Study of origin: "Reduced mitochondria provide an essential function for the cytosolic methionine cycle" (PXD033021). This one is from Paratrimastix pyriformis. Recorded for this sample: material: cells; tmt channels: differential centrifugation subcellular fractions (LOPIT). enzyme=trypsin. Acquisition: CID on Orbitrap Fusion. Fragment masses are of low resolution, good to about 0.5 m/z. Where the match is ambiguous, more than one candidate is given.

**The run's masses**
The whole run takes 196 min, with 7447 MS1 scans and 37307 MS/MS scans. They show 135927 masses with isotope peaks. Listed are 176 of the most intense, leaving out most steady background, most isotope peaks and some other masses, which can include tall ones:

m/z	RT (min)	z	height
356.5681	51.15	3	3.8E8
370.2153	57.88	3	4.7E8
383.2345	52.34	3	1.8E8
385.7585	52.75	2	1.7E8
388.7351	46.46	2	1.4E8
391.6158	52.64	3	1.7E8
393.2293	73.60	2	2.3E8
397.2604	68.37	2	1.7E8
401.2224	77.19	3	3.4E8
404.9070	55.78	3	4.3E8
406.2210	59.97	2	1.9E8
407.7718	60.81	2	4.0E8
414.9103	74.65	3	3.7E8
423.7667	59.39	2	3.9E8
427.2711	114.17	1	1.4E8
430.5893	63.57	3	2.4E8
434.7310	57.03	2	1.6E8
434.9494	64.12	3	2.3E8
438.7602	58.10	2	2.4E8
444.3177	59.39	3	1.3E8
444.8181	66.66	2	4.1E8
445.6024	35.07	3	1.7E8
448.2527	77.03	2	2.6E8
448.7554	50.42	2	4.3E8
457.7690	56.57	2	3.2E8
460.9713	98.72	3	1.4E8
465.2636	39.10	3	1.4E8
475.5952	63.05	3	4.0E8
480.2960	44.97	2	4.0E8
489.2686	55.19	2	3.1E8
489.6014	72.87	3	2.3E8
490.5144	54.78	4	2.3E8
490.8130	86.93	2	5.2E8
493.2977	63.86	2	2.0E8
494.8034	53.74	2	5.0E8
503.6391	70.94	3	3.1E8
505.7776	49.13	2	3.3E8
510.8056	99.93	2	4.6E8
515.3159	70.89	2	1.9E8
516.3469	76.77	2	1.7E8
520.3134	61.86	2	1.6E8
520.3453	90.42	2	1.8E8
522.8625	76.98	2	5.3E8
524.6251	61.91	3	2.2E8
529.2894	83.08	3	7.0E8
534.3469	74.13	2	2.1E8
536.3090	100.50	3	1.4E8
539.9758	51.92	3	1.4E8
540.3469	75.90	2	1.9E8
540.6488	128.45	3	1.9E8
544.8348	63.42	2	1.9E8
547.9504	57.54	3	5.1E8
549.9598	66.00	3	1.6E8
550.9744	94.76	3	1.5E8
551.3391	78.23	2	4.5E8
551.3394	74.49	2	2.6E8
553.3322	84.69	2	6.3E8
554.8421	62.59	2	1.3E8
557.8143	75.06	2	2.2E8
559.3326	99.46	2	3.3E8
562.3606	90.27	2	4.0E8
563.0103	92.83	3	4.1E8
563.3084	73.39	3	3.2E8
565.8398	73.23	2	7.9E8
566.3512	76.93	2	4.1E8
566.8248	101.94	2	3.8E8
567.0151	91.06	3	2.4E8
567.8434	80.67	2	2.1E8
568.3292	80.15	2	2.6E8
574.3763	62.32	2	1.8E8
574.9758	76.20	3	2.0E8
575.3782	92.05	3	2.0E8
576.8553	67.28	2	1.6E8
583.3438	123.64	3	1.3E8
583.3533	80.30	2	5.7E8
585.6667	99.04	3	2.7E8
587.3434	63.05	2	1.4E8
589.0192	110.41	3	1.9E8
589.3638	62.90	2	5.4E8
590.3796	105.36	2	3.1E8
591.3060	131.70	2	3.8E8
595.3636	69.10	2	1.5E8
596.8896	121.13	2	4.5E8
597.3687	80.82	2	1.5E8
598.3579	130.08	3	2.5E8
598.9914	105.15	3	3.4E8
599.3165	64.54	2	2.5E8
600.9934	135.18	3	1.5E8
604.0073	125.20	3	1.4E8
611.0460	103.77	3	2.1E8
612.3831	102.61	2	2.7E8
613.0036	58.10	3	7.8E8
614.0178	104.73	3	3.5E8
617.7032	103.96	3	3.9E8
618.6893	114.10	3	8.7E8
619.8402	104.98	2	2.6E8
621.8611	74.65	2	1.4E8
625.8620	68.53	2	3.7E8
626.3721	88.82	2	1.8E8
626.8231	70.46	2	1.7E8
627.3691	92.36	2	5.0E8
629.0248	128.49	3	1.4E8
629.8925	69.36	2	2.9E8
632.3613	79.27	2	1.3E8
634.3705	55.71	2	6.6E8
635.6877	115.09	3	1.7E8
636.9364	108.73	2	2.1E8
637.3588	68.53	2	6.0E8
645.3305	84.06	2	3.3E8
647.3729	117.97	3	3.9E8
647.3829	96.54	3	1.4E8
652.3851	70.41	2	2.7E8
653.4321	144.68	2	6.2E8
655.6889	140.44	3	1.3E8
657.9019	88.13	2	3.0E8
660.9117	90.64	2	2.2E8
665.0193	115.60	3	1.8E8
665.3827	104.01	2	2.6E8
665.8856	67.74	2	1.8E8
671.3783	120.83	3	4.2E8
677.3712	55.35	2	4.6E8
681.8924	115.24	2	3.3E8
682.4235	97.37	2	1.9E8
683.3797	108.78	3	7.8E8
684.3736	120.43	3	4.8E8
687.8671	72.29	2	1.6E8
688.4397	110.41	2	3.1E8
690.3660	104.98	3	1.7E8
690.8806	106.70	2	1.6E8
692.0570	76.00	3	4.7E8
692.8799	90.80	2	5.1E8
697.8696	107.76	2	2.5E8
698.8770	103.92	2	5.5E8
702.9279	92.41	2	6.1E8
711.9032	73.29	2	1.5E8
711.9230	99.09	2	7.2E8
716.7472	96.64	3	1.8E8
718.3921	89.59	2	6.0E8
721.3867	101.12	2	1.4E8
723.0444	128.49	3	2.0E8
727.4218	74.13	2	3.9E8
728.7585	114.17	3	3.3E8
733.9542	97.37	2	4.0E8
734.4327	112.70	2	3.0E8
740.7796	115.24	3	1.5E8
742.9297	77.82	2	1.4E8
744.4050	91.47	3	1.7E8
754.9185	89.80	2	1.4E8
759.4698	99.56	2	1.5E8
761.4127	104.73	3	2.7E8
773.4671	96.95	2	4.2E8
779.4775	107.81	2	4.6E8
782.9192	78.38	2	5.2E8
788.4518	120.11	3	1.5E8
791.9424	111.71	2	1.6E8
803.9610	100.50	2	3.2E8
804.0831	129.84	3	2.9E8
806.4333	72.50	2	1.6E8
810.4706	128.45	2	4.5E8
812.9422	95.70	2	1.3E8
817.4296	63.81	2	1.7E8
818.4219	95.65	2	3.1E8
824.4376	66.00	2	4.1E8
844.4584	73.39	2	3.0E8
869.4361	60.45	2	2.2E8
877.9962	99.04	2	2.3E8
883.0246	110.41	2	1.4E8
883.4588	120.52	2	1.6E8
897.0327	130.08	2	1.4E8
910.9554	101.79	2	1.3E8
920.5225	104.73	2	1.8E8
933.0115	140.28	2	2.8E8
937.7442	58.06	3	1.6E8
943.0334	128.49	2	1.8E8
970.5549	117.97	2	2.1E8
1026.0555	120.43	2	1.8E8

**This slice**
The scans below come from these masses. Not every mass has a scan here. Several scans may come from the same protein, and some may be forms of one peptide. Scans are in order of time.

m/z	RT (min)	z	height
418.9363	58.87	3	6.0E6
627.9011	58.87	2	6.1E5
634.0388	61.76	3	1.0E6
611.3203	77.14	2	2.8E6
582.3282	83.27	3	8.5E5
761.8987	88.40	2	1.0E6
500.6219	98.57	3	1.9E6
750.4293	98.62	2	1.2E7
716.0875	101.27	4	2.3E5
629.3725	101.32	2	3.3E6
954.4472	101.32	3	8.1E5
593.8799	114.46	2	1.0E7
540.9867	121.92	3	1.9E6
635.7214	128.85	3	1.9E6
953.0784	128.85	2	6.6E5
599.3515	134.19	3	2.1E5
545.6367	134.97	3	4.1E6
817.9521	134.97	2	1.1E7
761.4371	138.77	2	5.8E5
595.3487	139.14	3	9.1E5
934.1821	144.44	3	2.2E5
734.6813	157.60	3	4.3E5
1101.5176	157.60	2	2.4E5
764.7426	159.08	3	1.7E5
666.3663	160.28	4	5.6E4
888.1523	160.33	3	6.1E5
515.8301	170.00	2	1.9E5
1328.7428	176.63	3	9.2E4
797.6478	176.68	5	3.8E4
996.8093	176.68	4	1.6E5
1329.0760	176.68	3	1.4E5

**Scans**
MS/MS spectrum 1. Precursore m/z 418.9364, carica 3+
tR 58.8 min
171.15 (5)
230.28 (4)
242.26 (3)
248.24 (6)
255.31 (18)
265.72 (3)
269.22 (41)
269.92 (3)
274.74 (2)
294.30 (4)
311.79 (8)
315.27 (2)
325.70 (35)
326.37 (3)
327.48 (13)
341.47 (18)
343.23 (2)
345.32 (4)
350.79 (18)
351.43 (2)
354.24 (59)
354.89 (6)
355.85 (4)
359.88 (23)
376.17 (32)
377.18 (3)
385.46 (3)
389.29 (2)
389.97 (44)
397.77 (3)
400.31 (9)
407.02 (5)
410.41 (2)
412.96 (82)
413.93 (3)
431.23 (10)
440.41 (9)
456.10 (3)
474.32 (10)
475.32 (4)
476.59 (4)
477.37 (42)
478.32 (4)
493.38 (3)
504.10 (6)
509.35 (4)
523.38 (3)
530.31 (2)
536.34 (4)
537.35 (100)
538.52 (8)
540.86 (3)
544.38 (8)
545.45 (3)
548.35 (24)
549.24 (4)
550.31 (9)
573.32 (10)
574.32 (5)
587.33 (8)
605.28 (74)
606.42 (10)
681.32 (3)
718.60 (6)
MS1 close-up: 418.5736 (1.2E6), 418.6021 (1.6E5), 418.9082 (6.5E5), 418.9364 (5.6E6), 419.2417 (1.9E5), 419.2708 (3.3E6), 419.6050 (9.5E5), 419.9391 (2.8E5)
Best hit: [+229.1629]-LGHLGATK[+229.1629]
Estimated confidence: 0.99
From: adenine phosphoribosyltransferase (PAPYR_262, A0ABQ8V1S0)
Assignments: 537.35 [b3], 412.96 [parent-H2O+++], 605.28 [y4], 354.24 [b5++], 389.97 [b6++], 477.37 [y2], 269.22 [b3++], 325.70 [b4++], 376.17 [y1], 548.35 [y3], 359.88 [y5++], 350.79 [y5-H2O++], 606.42 [y4 isotope], 431.23 [b7-H2O++], 440.41 [b7++], 400.31 [b2], 538.52 [b3 isotope], 509.35 [a3], 478.32 [y2 isotope], 549.24 [y3 isotope], 377.18 [y1 isotope], 530.31 [y3-H2O], 343.23 [b1], 315.27 [a1]

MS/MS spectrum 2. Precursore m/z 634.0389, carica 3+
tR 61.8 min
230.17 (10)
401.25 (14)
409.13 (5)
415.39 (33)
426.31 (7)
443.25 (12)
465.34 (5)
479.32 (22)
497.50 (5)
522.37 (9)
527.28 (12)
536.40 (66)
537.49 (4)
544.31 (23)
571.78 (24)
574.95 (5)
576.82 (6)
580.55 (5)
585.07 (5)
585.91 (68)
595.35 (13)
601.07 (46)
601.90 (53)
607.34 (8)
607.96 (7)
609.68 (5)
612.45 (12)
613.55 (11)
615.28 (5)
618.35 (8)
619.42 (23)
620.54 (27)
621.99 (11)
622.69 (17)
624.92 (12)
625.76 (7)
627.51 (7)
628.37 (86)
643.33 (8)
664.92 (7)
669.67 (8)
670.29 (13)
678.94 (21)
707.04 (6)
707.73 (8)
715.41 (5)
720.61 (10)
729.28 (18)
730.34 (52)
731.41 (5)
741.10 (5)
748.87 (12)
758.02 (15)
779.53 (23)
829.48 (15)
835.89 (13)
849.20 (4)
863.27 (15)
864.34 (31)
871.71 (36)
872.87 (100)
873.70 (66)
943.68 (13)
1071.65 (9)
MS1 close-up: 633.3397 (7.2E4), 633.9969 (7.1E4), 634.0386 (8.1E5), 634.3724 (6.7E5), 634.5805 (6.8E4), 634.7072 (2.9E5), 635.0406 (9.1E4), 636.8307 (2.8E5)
Best hit: [+229.1629]-LK[+229.1629]EQNVSVTGPNR
Estimated confidence: 0.99
From: DNA-directed RNA polymerase subunit (PAPYR_1199, A0ABQ8UWU1)
Assignments: 628.37 [parent-H2O+++], 585.91 [b6++], 536.40 [y10++ or b5++], 730.34 [y7], 601.07 [y11++], 415.39 [y8++ or b3++], 620.54 [b7-H2O++], 544.31 [y5], 779.53 [y12++], 479.32 [b4++], 678.94 [b8++], 729.28 [b9++], 758.02 [b10++], 829.48 [y8 or b3], 943.68 [y9], 443.25 [y4], 720.61 [b9-H2O++], 1071.65 [b5 or y10], 643.33 [y6], 426.31 [y4-NH3], 576.82 [b6-H2O++], 731.41 [y7 isotope]

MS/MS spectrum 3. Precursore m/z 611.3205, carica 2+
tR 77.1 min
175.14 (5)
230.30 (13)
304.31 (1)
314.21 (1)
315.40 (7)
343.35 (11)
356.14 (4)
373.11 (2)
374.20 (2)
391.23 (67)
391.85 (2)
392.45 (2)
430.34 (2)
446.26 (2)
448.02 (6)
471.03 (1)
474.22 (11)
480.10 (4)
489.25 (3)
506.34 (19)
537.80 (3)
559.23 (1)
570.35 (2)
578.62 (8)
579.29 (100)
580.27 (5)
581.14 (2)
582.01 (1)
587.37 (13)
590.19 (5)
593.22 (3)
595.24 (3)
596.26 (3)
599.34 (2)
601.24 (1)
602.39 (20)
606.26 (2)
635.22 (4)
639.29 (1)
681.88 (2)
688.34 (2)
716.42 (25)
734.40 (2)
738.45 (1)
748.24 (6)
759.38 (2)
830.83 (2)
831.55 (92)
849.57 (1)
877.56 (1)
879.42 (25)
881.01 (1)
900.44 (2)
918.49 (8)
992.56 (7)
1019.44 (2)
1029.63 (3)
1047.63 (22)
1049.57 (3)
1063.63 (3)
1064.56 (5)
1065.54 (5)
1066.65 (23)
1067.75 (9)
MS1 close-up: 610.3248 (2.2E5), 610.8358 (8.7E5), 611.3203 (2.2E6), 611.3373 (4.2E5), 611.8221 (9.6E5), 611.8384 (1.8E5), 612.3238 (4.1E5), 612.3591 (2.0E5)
Best hit: [+229.1629]-IMLEDSER
Estimated confidence: 0.99
From: DNA-directed RNA polymerase subunit (PAPYR_1199, A0ABQ8UWU1)
Assignments: 831.55 [b5], 391.23 [y3], 879.42 [y7], 716.42 [b4], 1047.63 [b7], 602.39 [parent-H2O++], 506.34 [y4], 587.37 [b3], 474.22 [b2], 343.35 [b1], 918.49 [b6], 315.40 [a1], 748.24 [y6], 175.14 [y1], 635.22 [y5], 1029.63 [b7-H2O], 489.25 [y4-NH3], 900.44 [b6-H2O], 374.20 [y3-NH3]

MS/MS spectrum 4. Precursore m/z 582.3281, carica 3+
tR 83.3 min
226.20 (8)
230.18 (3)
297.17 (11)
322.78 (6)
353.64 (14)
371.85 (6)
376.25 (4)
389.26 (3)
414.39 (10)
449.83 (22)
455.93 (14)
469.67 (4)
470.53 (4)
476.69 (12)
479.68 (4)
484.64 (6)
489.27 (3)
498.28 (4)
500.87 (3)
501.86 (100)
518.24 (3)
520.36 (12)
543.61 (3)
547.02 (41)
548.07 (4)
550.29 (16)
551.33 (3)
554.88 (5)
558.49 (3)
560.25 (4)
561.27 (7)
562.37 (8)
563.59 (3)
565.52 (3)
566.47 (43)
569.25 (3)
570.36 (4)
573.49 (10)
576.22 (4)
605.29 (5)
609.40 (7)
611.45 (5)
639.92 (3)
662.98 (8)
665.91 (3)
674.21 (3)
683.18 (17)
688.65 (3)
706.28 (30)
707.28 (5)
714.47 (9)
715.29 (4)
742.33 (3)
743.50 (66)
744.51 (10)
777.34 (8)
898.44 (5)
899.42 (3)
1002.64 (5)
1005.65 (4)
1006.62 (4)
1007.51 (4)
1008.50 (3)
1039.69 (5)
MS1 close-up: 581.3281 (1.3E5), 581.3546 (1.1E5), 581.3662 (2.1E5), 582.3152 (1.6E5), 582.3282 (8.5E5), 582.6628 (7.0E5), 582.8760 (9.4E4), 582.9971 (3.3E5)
Best hit: [+229.1629]-AFVPVPQAPPEAHR
Estimated confidence: 0.90
From: Membrane-associated apoptosis protein (PAPYR_1946, A0ABQ8UUG7)
Assignments: 501.86 [y9++], 743.50 [b5], 547.02 [b3], 706.28 [y6], 353.64 [y6++], 520.36 [b8++], 744.51 [b5 isotope], 777.34 [y7], 609.40 [y5], 1039.69 [b8], 707.28 [y6 isotope], 548.07 [b3 isotope], 389.26 [y7++]

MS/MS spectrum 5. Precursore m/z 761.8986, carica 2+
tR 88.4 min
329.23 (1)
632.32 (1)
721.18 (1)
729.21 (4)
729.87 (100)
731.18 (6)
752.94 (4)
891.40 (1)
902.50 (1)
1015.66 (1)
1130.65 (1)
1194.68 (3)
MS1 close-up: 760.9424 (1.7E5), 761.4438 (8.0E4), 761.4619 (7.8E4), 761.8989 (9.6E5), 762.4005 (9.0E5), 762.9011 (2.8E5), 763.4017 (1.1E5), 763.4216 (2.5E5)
Best hit: [+229.1629]-VSSEAQALM[+15.9949]WR
Estimated confidence: 0.90
From: DJ-1/PfpI domain-containing protein (PAPYR_1665, A0ABQ8UU51)
Assignments: 752.94 [parent-H2O++], 1194.68 [y10], 1015.66 [b8], 632.32 [b4], 329.23 [b1], 902.50 [b7]

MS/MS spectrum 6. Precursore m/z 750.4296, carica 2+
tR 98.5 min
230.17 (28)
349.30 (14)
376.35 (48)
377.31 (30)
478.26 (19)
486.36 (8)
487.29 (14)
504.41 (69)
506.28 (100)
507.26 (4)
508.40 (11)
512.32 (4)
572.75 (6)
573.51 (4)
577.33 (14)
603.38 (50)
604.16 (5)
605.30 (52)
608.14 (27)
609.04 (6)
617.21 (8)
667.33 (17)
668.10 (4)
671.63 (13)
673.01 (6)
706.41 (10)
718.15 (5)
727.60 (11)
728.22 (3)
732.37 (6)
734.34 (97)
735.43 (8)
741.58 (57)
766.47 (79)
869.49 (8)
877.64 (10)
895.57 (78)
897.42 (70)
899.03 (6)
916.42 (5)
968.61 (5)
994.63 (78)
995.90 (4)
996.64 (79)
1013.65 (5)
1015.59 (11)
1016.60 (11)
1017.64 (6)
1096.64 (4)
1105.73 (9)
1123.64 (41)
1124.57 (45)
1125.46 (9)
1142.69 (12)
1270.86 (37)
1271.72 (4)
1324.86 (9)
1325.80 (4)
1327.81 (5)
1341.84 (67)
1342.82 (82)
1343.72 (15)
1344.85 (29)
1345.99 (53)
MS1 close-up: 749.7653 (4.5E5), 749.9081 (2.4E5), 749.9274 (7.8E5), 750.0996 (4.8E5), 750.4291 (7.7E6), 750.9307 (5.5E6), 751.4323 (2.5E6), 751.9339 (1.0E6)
Best hit: [+229.1629]-FEVEYVQK[+229.1629]
Estimated confidence: 0.99
From: DJ-1/PfpI domain-containing protein (PAPYR_1665, A0ABQ8UU51)
Assignments: 506.28 [b2], 734.34 [b4], 766.47 [y4], 996.64 [b6], 895.57 [y5], 994.63 [y6], 897.42 [b5], 504.41 [y2], 741.58 [parent-H2O++], 605.30 [b3], 603.38 [y3], 376.35 [y1], 1124.57 [b7], 1123.64 [y7], 478.26 [a2], 487.29 [y2-NH3], 577.33 [a3], 349.30 [a1], 706.41 [a4], 1125.46 [b7 isotope], 735.43 [b4 isotope], 869.49 [a5], 486.36 [y2-H2O], 968.61 [a6], 507.26 [b2 isotope], 1096.64 [a7]

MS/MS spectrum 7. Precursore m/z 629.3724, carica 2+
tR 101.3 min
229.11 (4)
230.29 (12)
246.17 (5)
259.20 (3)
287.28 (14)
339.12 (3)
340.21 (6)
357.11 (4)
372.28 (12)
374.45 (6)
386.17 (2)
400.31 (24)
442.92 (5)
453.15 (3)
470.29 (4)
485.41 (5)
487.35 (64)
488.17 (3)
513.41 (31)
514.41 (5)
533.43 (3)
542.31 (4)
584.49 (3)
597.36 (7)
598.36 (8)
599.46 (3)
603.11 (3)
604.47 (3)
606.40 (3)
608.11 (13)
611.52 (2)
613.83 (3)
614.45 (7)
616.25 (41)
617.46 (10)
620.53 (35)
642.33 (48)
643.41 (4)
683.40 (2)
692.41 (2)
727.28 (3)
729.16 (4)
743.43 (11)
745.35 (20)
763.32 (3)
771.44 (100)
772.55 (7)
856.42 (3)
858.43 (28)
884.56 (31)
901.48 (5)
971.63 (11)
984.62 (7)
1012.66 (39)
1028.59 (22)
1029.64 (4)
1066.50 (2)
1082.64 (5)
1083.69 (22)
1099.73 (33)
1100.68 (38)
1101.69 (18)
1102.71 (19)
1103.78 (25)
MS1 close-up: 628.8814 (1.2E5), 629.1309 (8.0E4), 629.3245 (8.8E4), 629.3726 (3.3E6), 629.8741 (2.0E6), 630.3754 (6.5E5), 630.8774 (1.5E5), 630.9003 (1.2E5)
Best hit: [+229.1629]-GLLEELQAR
Estimated confidence: 0.99
From: Membrane-associated apoptosis protein (PAPYR_1946, A0ABQ8UUG7)
Assignments: 771.44 [b5], 487.35 [y4], 642.33 [b4], 616.25 [y5], 1012.66 [b7], 620.53 [parent-H2O++], 513.41 [b3], 884.56 [b6], 858.43 [y7], 400.31 [b2], 1083.69 [b8], 745.35 [y6], 287.28 [b1], 372.28 [a2], 743.43 [a5], 971.63 [y8], 598.36 [y5-H2O], 614.45 [a4], 984.62 [a7], 772.55 [b5 isotope], 485.41 [a3], 514.41 [b3 isotope], 246.17 [y2], 643.41 [b4 isotope], 470.29 [y4-NH3], 229.11 [y2-NH3], 259.20 [a1], 599.46 [y5-H2O isotope], 488.17 [y4 isotope]

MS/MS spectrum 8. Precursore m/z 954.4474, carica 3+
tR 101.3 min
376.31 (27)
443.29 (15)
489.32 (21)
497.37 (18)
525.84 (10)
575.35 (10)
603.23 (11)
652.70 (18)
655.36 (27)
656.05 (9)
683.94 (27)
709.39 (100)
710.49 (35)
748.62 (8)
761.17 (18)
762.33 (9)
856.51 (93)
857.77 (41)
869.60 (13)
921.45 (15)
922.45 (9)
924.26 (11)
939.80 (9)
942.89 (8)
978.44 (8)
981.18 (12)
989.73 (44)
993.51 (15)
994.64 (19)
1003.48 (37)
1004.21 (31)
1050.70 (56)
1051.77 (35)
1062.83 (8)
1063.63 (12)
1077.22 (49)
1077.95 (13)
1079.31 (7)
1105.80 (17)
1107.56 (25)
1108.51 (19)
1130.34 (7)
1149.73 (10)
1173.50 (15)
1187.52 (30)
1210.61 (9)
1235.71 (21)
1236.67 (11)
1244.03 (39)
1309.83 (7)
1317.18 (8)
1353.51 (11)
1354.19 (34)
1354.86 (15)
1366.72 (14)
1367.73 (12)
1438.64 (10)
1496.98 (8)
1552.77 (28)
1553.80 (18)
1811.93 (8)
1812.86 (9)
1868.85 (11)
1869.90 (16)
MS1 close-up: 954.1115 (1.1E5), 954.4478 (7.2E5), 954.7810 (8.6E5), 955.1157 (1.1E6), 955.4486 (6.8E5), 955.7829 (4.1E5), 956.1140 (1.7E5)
Best hit: [+229.1629]-GGVC[+57.0215]GTC[+57.0215]GEQMADC[+57.0215]VGHFGYIK[+229.1629]
Estimated confidence: 0.99
From: DNA-directed RNA polymerase subunit (PAPYR_1199, A0ABQ8UWU1)
Assignments: 709.39 [y4], 856.51 [y5], 1050.70 [y7], 1077.22 [b18++], 1244.03 [b21++], 1003.48 [b17++], 710.49 [y4 isotope], 1051.77 [y7 isotope], 1552.77 [b13], 683.94 [b11++], 376.31 [y1], 655.36 [y9++], 1107.56 [b9], 1235.71 [b10], 489.32 [y2], 1108.51 [b9 isotope], 994.64 [b17-H2O++], 761.17 [b6], 1553.80 [b13 isotope], 497.37 [y6++], 652.70 [y3], 1105.80 [b19++], 921.45 [b7], 993.51 [y6], 443.29 [b3], 1366.72 [b11], 1367.73 [b11 isotope], 1236.67 [b10 isotope], 1868.85 [b16], 603.23 [b4], 575.35 [y8++ or a4], 1149.73 [y8], 525.84 [y7++], 1812.86 [b15 isotope], 762.33 [b6 isotope], 922.45 [b7 isotope], 978.44 [b8], 1811.93 [b15], 942.89 [y14++], 748.62 [y11++], 1130.34 [y18++], 1309.83 [y9]

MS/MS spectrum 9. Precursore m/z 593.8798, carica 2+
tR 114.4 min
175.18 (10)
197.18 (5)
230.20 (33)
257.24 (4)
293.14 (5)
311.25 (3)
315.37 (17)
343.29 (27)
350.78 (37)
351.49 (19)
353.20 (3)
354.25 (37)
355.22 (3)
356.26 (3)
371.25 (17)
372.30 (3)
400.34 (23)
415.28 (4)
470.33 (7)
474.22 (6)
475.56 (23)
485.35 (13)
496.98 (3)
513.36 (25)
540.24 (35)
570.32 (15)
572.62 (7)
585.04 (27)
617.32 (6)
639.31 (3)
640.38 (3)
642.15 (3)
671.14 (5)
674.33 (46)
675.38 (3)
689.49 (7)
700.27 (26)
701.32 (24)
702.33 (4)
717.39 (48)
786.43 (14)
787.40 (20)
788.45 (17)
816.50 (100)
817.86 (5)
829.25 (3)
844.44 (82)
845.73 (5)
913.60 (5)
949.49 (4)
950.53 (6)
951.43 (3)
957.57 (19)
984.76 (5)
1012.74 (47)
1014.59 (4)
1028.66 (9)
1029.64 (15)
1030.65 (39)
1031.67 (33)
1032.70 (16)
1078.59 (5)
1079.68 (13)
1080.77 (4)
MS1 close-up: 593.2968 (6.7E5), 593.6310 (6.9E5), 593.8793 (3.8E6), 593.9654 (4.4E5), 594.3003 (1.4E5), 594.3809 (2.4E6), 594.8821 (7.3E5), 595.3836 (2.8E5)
Best hit: [+229.1629]-LGIGFVPVR
Estimated confidence: 0.99
From: adenine phosphoribosyltransferase (PAPYR_262, A0ABQ8V1S0)
Assignments: 816.50 [b6], 844.44 [y8], 717.39 [b5], 1012.74 [b8], 674.33 [y6], 354.25 [y3-NH3], 585.04 [parent-H2O++], 343.29 [b1], 513.36 [b3], 400.34 [b2], 787.40 [y7], 371.25 [y3], 315.37 [a1], 570.32 [b4], 485.35 [a3], 175.18 [y1], 689.49 [a5], 470.33 [y4], 617.32 [y5], 913.60 [b7], 257.24 [y2-NH3], 355.22 [y3-NH3 isotope], 675.38 [y6 isotope], 353.20 [y3-H2O]

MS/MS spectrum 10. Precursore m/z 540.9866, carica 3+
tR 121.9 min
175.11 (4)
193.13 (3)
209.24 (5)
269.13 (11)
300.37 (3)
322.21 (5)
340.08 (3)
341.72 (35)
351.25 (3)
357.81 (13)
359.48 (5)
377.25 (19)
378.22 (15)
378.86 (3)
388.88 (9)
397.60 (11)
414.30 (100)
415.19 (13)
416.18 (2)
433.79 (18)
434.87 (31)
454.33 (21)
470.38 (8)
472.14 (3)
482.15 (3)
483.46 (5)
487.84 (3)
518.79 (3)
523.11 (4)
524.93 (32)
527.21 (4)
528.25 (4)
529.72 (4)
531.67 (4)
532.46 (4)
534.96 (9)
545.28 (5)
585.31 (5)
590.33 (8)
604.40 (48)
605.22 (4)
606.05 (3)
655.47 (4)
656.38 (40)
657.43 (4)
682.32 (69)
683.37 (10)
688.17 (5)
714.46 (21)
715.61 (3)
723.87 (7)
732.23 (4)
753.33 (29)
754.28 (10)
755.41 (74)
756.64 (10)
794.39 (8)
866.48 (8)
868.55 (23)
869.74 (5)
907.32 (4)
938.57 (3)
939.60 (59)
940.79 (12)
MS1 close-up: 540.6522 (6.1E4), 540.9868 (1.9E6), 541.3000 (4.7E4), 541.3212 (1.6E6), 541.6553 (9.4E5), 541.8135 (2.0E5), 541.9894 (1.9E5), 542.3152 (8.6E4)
Best hit: [+229.1629]-ELLAVLAHMPAAR
Estimated confidence: 0.99
From: Membrane-associated apoptosis protein (PAPYR_1946, A0ABQ8UUG7)
Assignments: 414.30 [y4], 755.41 [b5], 682.32 [y6], 939.60 [b7], 604.40 [b9++], 656.38 [b4], 341.72 [y6++], 434.87 [b6++], 753.33 [y7], 868.55 [b6], 454.33 [b2-H2O], 377.25 [y7++], 433.79 [y8++], 415.19 [y4 isotope], 940.79 [b7 isotope], 683.37 [y6 isotope], 754.28 [y7 isotope], 534.96 [parent-H2O+++], 470.38 [b7++], 866.48 [y8], 723.87 [b12++], 869.74 [b6 isotope], 585.31 [b3], 483.46 [y9++], 545.28 [y5], 527.21 [y5-H2O], 175.11 [y1], 657.43 [b4 isotope], 518.79 [y10++]

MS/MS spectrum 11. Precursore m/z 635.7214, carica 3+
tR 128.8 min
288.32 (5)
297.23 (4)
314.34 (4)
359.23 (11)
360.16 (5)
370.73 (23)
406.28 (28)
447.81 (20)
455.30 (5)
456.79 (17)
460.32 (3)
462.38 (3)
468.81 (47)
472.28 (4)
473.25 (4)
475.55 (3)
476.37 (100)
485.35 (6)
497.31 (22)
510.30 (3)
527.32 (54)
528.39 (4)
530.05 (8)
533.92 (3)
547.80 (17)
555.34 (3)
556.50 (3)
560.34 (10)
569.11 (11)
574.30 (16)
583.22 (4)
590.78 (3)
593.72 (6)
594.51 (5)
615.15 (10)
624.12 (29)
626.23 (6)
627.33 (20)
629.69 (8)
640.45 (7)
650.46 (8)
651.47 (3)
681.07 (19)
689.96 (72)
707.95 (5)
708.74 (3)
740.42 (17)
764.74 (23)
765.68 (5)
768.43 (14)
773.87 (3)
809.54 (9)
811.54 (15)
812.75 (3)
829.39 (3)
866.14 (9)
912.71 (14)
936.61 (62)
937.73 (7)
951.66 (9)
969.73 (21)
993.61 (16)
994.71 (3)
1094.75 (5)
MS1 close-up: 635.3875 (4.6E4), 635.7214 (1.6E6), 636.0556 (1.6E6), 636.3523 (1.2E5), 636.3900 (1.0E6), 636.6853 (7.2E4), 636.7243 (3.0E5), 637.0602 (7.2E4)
Best hit: [+229.1629]-AAALALATGPAQLPAALR
Estimated confidence: 0.99
From: Membrane-associated apoptosis protein (PAPYR_1946, A0ABQ8UUG7)
Assignments: 476.37 [b9-H2O++], 689.96 [b13++], 936.61 [y9], 527.32 [y5], 468.81 [y9++], 406.28 [b7++], 370.73 [b6++], 497.31 [y10++], 969.73 [b9], 627.33 [b5], 681.07 [b13-H2O++], 740.42 [b6], 456.79 [b8++], 547.80 [y11++], 574.30 [y12-H2O++], 993.61 [y10], 811.54 [b7], 768.43 [y7], 912.71 [b8], 359.23 [y3], 560.34 [b11-H2O++], 809.54 [b16++], 866.14 [b17++], 937.73 [y9 isotope], 640.45 [y6], 485.35 [b9++], 288.32 [y2], 1094.75 [y11], 533.92 [b10++], 556.50 [b4], 994.71 [y10 isotope], 510.30 [y5-NH3]

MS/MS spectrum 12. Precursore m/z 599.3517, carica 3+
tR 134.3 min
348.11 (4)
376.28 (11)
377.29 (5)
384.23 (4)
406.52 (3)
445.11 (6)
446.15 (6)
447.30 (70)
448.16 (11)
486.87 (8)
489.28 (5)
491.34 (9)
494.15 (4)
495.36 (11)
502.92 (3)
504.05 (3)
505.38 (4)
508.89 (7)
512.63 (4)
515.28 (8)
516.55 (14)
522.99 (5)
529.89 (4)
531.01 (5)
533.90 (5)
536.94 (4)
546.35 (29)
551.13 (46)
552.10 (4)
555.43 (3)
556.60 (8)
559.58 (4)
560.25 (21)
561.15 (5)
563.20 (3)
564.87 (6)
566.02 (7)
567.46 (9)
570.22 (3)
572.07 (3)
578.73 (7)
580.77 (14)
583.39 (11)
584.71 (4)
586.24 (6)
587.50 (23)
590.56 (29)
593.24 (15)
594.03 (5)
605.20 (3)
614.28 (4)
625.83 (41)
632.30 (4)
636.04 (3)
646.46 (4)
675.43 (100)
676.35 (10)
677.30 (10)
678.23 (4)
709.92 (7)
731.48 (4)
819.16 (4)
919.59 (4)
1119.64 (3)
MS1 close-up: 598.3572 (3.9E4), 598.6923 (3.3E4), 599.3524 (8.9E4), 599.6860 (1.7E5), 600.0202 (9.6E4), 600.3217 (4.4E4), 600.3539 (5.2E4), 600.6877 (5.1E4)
Best hit: no reliable match

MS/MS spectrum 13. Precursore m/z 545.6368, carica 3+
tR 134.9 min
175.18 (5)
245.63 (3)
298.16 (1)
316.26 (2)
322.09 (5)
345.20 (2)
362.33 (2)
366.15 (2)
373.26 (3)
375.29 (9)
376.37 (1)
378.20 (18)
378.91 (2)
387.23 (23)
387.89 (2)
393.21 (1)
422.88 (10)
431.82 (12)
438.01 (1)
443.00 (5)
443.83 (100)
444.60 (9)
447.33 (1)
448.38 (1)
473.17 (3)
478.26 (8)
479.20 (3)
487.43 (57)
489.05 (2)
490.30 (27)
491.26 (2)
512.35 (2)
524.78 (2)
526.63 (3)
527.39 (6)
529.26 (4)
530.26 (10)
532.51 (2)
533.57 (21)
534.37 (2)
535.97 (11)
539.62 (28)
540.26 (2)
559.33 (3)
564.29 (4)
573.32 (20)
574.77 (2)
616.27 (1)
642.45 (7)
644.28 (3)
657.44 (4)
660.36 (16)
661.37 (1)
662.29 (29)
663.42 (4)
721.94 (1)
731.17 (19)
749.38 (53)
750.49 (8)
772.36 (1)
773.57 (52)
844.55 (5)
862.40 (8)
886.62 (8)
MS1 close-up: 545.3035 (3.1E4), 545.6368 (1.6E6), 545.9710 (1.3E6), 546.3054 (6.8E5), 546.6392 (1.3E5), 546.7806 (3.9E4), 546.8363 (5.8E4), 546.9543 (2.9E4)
Best hit: [+229.1629]-DITTLLSDGPAFR
Estimated confidence: 0.99
From: adenine phosphoribosyltransferase (PAPYR_262, A0ABQ8V1S0)
Assignments: 443.83 [b6++], 487.43 [b7++], 749.38 [y7], 773.57 [b5], 662.29 [y6], 539.62 [parent-H2O+++], 490.30 [y4], 387.23 [b5++], 573.32 [b9++], 731.17 [b12++], 660.36 [b4], 431.82 [y8++], 535.97 [b8-H2O++], 422.88 [y8-H2O++], 375.29 [y7++ or y3-H2O], 862.40 [y8], 478.26 [b7-H2O++], 886.62 [b6], 750.49 [y7 isotope], 642.45 [b4-H2O], 175.18 [y1], 663.42 [y6 isotope], 657.44 [b11++], 564.29 [b9-H2O++], 529.26 [y5-H2O], 644.28 [y6-H2O], 559.33 [b3], 245.63 [y4++], 491.26 [y4 isotope], 661.37 [b4 isotope]

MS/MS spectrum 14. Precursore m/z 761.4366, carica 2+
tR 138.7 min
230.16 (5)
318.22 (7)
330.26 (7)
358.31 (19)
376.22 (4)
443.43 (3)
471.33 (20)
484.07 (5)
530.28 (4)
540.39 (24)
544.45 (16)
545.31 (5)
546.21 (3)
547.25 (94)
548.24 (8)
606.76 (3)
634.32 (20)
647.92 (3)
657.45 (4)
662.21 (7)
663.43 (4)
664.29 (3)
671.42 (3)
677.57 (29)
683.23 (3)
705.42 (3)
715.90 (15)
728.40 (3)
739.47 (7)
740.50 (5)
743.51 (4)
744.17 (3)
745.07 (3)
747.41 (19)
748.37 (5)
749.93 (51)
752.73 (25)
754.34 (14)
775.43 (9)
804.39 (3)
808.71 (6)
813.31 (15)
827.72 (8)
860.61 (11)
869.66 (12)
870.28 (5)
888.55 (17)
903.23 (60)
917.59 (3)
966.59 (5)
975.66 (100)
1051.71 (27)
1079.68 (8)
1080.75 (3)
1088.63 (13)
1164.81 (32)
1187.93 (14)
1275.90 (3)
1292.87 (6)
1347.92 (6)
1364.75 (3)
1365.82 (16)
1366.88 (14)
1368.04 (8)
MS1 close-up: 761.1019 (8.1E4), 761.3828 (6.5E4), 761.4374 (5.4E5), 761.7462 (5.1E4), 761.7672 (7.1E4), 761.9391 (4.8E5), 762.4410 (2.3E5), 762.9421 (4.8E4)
Best hit: [+229.1629]-QLYLLDLVC[+57.0215]R
Estimated confidence: 0.99
From: Uncharacterized protein (PAPYR_4022, A0ABQ8UQX2)
Assignments: 975.66 [b6], 547.25 [y4], 1164.81 [y9], 1051.71 [y8], 752.73 [parent-H2O++], 634.32 [b3], 471.33 [b2], 358.31 [b1], 747.41 [b4], 888.55 [y7], 1187.93 [b8], 1088.63 [b7], 860.61 [b5], 775.43 [y6], 548.24 [y4 isotope], 318.22 [y2-NH3], 330.26 [a1], 1347.92 [b9], 748.37 [b4 isotope], 530.28 [y4-NH3], 443.43 [a2]

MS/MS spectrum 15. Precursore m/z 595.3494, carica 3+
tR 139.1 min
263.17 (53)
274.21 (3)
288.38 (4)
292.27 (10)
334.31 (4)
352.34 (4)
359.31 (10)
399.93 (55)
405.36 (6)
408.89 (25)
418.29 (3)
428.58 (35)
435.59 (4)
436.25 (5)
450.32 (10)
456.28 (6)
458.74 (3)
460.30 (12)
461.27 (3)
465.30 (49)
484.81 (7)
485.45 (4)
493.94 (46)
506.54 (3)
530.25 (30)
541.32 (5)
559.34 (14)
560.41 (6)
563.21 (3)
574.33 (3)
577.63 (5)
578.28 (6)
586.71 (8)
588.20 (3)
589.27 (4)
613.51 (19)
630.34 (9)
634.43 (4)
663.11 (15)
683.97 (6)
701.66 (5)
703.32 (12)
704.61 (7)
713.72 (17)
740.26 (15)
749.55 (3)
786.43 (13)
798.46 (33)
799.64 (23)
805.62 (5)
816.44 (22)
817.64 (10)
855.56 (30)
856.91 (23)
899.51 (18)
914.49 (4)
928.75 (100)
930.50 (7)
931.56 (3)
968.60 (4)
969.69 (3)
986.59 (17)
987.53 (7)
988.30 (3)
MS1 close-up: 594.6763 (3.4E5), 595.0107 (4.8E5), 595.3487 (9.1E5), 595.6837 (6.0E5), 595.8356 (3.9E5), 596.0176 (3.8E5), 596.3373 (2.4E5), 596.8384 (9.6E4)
Best hit: [+229.1629]-ALC[+57.0215]ELLGPAAVTALR
Estimated confidence: 0.99
From: Membrane-associated apoptosis protein (PAPYR_1946, A0ABQ8UUG7)
Assignments: 399.93 [y8++], 465.30 [b6++], 493.94 [b7++], 428.58 [y9++], 798.46 [y8], 855.56 [y9], 408.89 [b5++], 816.44 [b5], 613.51 [b10++], 713.72 [b12++], 986.59 [b7], 663.11 [b11++], 559.34 [y5], 703.32 [b4], 460.30 [y4], 359.31 [y3], 817.64 [b5 isotope], 630.34 [y6], 987.53 [b7 isotope], 560.41 [y5 isotope], 805.62 [b14++], 968.60 [y10], 461.27 [y4 isotope], 574.33 [b3]

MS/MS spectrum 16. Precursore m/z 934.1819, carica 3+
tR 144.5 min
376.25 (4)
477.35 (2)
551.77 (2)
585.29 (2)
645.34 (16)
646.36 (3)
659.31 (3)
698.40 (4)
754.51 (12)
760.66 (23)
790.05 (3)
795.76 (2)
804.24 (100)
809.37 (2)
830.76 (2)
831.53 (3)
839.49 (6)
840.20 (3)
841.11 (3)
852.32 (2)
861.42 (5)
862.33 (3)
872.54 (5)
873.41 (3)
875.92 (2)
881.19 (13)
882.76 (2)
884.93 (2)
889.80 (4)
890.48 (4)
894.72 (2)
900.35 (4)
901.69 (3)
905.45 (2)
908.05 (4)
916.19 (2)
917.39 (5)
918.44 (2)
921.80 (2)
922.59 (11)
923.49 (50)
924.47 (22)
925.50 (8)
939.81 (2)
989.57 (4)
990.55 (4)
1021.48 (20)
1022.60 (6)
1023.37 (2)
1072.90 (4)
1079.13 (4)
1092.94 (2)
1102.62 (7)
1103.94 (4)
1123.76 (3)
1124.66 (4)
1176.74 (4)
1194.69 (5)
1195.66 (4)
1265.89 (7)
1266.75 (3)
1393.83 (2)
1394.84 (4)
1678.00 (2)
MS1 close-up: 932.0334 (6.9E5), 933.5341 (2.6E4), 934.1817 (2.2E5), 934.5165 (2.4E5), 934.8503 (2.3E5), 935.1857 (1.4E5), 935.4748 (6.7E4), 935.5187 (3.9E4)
Best hit: [+229.1629]-NLQLYGALYQNVATVYDPATK[+229.1629]
Estimated confidence: 0.99
From: DJ-1/PfpI domain-containing protein (PAPYR_1665, A0ABQ8UU51)
Assignments: 804.24 [b12++], 923.49 [y6], 924.47 [y6 isotope], 1021.48 [b16++], 645.34 [y4], 881.19 [b14-H2O++], 754.51 [b11++], 1102.62 [b8], 839.49 [b13++], 1194.69 [y9], 861.42 [b5], 698.40 [b4], 376.25 [y1], 1195.66 [y9 isotope], 989.57 [b7], 646.36 [y4 isotope], 862.33 [b5 isotope], 585.29 [b3], 1678.00 [b13], 905.45 [y6-H2O], 1393.83 [b10], 477.35 [y2]

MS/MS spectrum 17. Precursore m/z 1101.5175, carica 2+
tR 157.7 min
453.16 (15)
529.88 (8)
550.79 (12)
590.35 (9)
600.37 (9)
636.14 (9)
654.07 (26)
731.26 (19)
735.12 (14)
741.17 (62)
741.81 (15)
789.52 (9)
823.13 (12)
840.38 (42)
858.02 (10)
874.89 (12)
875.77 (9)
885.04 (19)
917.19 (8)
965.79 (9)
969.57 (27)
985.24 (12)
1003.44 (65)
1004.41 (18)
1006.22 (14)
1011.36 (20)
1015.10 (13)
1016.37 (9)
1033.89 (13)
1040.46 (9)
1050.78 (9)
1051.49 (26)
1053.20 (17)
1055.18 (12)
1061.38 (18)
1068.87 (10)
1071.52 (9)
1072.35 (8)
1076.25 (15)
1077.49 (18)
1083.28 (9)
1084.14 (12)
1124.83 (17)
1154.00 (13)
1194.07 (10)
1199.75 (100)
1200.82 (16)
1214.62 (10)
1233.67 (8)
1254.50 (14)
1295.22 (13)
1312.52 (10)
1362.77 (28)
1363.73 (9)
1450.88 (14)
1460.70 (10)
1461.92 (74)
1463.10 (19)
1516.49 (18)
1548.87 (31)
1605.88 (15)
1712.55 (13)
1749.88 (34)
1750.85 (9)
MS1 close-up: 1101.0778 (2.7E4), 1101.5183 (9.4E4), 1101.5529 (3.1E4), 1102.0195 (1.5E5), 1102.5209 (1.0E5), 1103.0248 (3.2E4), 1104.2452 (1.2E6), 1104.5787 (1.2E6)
Best hit: [+229.1629]-VNTDYFMVYVSGGSPSSY
Estimated confidence: 0.90
From: DJ-1/PfpI domain-containing protein (PAPYR_1665, A0ABQ8UU51)
Assignments: 1199.75 [b8], 1461.92 [b10], 1003.44 [y10], 741.17 [y8], 840.38 [y9], 1749.88 [b14], 1548.87 [b11], 1362.77 [b9], 969.57 [b6], 1463.10 [b10 isotope], 1004.41 [y10 isotope], 1200.82 [b8 isotope], 1605.88 [b12], 453.16 [y4], 1363.73 [b9 isotope], 1750.85 [b14 isotope], 1233.67 [y12]

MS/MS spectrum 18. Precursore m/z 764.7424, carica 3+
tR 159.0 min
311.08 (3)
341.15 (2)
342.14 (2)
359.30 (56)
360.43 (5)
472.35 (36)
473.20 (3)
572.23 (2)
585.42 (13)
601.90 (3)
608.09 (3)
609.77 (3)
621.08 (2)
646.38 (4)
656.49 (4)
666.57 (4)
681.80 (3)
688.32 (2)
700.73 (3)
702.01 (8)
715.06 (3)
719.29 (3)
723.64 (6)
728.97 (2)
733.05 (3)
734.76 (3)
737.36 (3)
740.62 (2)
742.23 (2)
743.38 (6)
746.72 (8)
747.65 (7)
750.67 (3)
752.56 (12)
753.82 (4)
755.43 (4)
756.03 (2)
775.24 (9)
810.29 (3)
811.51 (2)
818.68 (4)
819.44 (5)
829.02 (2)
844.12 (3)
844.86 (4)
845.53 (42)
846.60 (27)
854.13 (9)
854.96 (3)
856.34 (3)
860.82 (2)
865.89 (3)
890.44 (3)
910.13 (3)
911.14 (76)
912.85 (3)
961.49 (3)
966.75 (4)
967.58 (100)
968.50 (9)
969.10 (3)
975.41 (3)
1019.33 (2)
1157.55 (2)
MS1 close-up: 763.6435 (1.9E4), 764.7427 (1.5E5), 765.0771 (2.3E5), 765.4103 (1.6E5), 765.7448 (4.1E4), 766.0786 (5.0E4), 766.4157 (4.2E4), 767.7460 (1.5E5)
Best hit: [+229.1629]-DTSLSLPDC[+57.0215]LAFSALIPSR
Estimated confidence: 0.99
From: Uncharacterized protein (PAPYR_8592, A0ABQ8UFX9)
Assignments: 967.58 [b16++], 911.14 [b15++], 359.30 [y3], 845.53 [b14-H2O++], 472.35 [y4], 585.42 [y5], 775.24 [b12++], 702.01 [b11++], 360.43 [y3 isotope], 656.49 [y6], 646.38 [b4], 473.20 [y4 isotope]

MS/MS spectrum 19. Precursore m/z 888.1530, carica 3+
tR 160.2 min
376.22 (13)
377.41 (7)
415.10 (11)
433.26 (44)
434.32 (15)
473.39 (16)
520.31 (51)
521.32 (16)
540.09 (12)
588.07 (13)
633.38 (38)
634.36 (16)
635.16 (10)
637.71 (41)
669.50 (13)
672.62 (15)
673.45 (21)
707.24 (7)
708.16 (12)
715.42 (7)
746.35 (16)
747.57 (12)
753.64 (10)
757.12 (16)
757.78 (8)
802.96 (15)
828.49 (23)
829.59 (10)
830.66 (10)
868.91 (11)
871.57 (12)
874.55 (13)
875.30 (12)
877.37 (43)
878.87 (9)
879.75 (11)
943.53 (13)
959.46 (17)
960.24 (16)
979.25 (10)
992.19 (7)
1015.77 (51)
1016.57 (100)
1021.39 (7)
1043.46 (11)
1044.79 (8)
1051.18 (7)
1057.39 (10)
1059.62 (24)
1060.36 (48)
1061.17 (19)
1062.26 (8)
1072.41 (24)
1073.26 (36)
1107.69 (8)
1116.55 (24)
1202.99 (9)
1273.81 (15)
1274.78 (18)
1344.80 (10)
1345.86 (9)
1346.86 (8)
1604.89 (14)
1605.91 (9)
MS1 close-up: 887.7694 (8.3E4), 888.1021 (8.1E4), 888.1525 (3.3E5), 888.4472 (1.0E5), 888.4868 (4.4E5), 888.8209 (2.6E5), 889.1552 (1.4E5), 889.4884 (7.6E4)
Best hit: [+229.1629]-GSNINISQMVAC[+57.0215]VGQQIISGK[+229.1629]
Estimated confidence: 0.99
From: DNA-directed RNA polymerase subunit (PAPYR_1199, A0ABQ8UWU1)
Assignments: 520.31 [y3], 1015.77 [b17++], 433.26 [y2], 637.71 [b10++], 633.38 [y4], 1072.41 [b18++], 1059.62 [y8], 828.49 [b6], 959.46 [b16++], 746.35 [y5], 521.32 [y3 isotope], 634.36 [y4 isotope], 1273.81 [b10], 434.32 [y2 isotope], 874.55 [y6], 376.22 [y1], 1043.46 [b8], 1344.80 [b11], 829.59 [b6 isotope], 1345.86 [b11 isotope], 715.42 [b5]

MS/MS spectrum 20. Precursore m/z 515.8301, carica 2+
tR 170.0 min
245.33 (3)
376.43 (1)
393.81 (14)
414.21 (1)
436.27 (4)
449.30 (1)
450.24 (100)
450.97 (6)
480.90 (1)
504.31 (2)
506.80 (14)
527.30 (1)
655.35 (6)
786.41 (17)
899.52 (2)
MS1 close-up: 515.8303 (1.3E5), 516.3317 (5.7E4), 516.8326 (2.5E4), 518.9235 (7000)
Best hit: [+229.1629]-AILQMIL
Estimated confidence: 0.99
From: adenine phosphoribosyltransferase (PAPYR_262, A0ABQ8V1S0)
Assignments: 786.41 [b5], 506.80 [parent-H2O++], 655.35 [b4], 245.33 [y2], 899.52 [b6], 527.30 [b3], 414.21 [b2]

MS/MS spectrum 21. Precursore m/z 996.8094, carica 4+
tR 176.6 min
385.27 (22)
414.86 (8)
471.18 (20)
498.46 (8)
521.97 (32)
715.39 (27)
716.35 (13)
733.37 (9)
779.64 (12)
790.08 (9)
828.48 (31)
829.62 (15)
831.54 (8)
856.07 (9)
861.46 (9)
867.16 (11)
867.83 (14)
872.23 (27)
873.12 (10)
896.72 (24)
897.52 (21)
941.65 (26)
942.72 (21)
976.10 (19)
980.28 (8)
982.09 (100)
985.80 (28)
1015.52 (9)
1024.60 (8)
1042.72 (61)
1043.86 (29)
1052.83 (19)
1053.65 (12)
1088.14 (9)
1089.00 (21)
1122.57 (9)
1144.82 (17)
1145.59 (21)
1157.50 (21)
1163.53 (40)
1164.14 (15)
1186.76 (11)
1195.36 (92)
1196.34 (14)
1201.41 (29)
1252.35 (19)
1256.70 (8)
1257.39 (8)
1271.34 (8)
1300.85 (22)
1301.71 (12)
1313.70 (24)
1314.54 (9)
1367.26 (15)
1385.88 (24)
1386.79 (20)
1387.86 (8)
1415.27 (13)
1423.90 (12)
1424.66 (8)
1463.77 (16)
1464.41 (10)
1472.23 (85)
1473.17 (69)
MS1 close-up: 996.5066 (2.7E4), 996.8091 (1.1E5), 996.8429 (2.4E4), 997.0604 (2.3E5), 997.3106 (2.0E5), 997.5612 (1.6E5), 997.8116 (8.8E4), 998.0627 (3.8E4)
Best hit: [+229.1629]-GADIEILTPNGGDLTIADFVK[+229.1629]PDYIIANTIPIR
Estimated confidence: 0.90
From: DJ-1/PfpI domain-containing protein (PAPYR_1665, A0ABQ8UU51)
Assignments: 1195.36 [y19++], 1472.23 [y25++], 1042.72 [b8], 521.97 [b8++], 828.48 [b6], 1043.86 [b8 isotope], 872.23 [y13++], 715.39 [b5], 941.65 [b7], 1385.88 [y12], 896.72 [b16-H2O++], 385.27 [y3], 1386.79 [y12 isotope], 1052.83 [y16++], 1144.82 [y18++], 829.62 [b6 isotope], 716.35 [b5 isotope], 1015.52 [y26+++], 1088.14 [y17++], 498.46 [y4], 414.86 [b6++], 1024.60 [b8-H2O]

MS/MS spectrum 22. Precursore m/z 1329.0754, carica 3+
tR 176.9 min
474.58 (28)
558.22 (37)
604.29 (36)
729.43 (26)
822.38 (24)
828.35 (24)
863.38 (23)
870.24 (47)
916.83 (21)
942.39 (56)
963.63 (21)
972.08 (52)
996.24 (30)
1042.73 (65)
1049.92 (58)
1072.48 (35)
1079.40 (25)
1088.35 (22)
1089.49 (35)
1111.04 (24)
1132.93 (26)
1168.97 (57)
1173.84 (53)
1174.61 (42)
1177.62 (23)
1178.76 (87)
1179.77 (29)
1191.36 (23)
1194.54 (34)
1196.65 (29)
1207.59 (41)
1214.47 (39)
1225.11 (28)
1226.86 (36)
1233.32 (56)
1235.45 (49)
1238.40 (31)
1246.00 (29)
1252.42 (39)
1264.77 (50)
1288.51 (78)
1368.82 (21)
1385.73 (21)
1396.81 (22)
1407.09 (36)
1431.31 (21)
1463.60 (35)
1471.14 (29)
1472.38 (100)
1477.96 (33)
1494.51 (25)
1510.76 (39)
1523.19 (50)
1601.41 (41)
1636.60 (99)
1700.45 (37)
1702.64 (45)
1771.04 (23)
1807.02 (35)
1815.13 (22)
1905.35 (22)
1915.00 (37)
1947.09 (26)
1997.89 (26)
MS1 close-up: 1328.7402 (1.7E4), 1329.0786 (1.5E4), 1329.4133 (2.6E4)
Best hit: unknown

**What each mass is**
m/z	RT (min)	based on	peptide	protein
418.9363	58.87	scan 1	[+229.1629]-LGHLGATK[+229.1629]	adenine phosphoribosyltransferase (A0ABQ8V1S0)
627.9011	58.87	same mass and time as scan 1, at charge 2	[+229.1629]-LGHLGATK[+229.1629]	adenine phosphoribosyltransferase (A0ABQ8V1S0)
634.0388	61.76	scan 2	[+229.1629]-LK[+229.1629]EQNVSVTGPNR	DNA-directed RNA polymerase subunit (A0ABQ8UWU1)
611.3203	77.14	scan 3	[+229.1629]-IMLEDSER	DNA-directed RNA polymerase subunit (A0ABQ8UWU1)
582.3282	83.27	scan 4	[+229.1629]-AFVPVPQAPPEAHR	Membrane-associated apoptosis protein (A0ABQ8UUG7)
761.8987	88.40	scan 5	[+229.1629]-VSSEAQALM[+15.9949]WR	DJ-1/PfpI domain-containing protein (A0ABQ8UU51)
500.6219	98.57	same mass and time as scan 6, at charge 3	[+229.1629]-FEVEYVQK[+229.1629]	DJ-1/PfpI domain-containing protein (A0ABQ8UU51)
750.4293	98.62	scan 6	[+229.1629]-FEVEYVQK[+229.1629]	DJ-1/PfpI domain-containing protein (A0ABQ8UU51)
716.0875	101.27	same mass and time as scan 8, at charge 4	[+229.1629]-GGVC[+57.0215]GTC[+57.0215]GEQMADC[+57.0215]VGHFGYIK[+229.1629]	DNA-directed RNA polymerase subunit (A0ABQ8UWU1)
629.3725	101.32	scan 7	[+229.1629]-GLLEELQAR	Membrane-associated apoptosis protein (A0ABQ8UUG7)
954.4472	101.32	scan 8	[+229.1629]-GGVC[+57.0215]GTC[+57.0215]GEQMADC[+57.0215]VGHFGYIK[+229.1629]	DNA-directed RNA polymerase subunit (A0ABQ8UWU1)
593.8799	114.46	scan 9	[+229.1629]-LGIGFVPVR	adenine phosphoribosyltransferase (A0ABQ8V1S0)
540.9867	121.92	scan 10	[+229.1629]-ELLAVLAHMPAAR	Membrane-associated apoptosis protein (A0ABQ8UUG7)
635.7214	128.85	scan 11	[+229.1629]-AAALALATGPAQLPAALR	Membrane-associated apoptosis protein (A0ABQ8UUG7)
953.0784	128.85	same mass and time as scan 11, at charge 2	[+229.1629]-AAALALATGPAQLPAALR	Membrane-associated apoptosis protein (A0ABQ8UUG7)
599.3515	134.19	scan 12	unknown	-
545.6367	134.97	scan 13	[+229.1629]-DITTLLSDGPAFR	adenine phosphoribosyltransferase (A0ABQ8V1S0)
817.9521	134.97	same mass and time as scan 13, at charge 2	[+229.1629]-DITTLLSDGPAFR	adenine phosphoribosyltransferase (A0ABQ8V1S0)
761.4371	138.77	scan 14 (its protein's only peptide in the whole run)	[+229.1629]-QLYLLDLVC[+57.0215]R	Uncharacterized protein (A0ABQ8UQX2) (rests on one peptide)
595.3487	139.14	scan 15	[+229.1629]-ALC[+57.0215]ELLGPAAVTALR	Membrane-associated apoptosis protein (A0ABQ8UUG7)
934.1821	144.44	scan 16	[+229.1629]-NLQLYGALYQNVATVYDPATK[+229.1629]	DJ-1/PfpI domain-containing protein (A0ABQ8UU51)
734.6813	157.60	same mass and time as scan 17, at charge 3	[+229.1629]-VNTDYFMVYVSGGSPSSY	DJ-1/PfpI domain-containing protein (A0ABQ8UU51)
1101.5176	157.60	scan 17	[+229.1629]-VNTDYFMVYVSGGSPSSY	DJ-1/PfpI domain-containing protein (A0ABQ8UU51)
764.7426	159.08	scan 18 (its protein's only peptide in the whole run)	[+229.1629]-DTSLSLPDC[+57.0215]LAFSALIPSR	Uncharacterized protein (A0ABQ8UFX9) (rests on one peptide)
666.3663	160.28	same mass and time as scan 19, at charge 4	[+229.1629]-GSNINISQMVAC[+57.0215]VGQQIISGK[+229.1629]	DNA-directed RNA polymerase subunit (A0ABQ8UWU1)
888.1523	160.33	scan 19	[+229.1629]-GSNINISQMVAC[+57.0215]VGQQIISGK[+229.1629]	DNA-directed RNA polymerase subunit (A0ABQ8UWU1)
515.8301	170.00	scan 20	[+229.1629]-AILQMIL	adenine phosphoribosyltransferase (A0ABQ8V1S0)
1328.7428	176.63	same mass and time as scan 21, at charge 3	[+229.1629]-GADIEILTPNGGDLTIADFVK[+229.1629]PDYIIANTIPIR	DJ-1/PfpI domain-containing protein (A0ABQ8UU51)
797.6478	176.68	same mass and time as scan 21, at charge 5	[+229.1629]-GADIEILTPNGGDLTIADFVK[+229.1629]PDYIIANTIPIR	DJ-1/PfpI domain-containing protein (A0ABQ8UU51)
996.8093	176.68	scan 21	[+229.1629]-GADIEILTPNGGDLTIADFVK[+229.1629]PDYIIANTIPIR	DJ-1/PfpI domain-containing protein (A0ABQ8UU51)
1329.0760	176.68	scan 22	unknown	-

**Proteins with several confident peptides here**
- Scans 1, 9, 13 and 20: 4 peptides of adenine phosphoribosyltransferase (PAPYR_262, A0ABQ8V1S0). These scans cover residues 26-38, 48-55, 74-82 and 133-139 of its 182 residues.
- Scans 2, 3, 8 and 19: 4 peptides of DNA-directed RNA polymerase subunit (PAPYR_1199, A0ABQ8UWU1). These scans cover residues 59-80, 108-115, 802-822 and 1219-1231 of its 1470 residues.
- Scans 4, 7, 10, 11 and 15: 5 peptides of Membrane-associated apoptosis protein (PAPYR_1946, A0ABQ8UUG7). These scans cover residues 559-571, 857-874, 1080-1093, 1105-1119 and 1143-1151 of its 1672 residues.
- Scans 5, 6, 16, 17 and 21: 5 peptides of DJ-1/PfpI domain-containing protein (PAPYR_1665, A0ABQ8UU51). These scans cover residues 75-107, 110-127, 131-141, 335-342 and 455-475 of its 553 residues.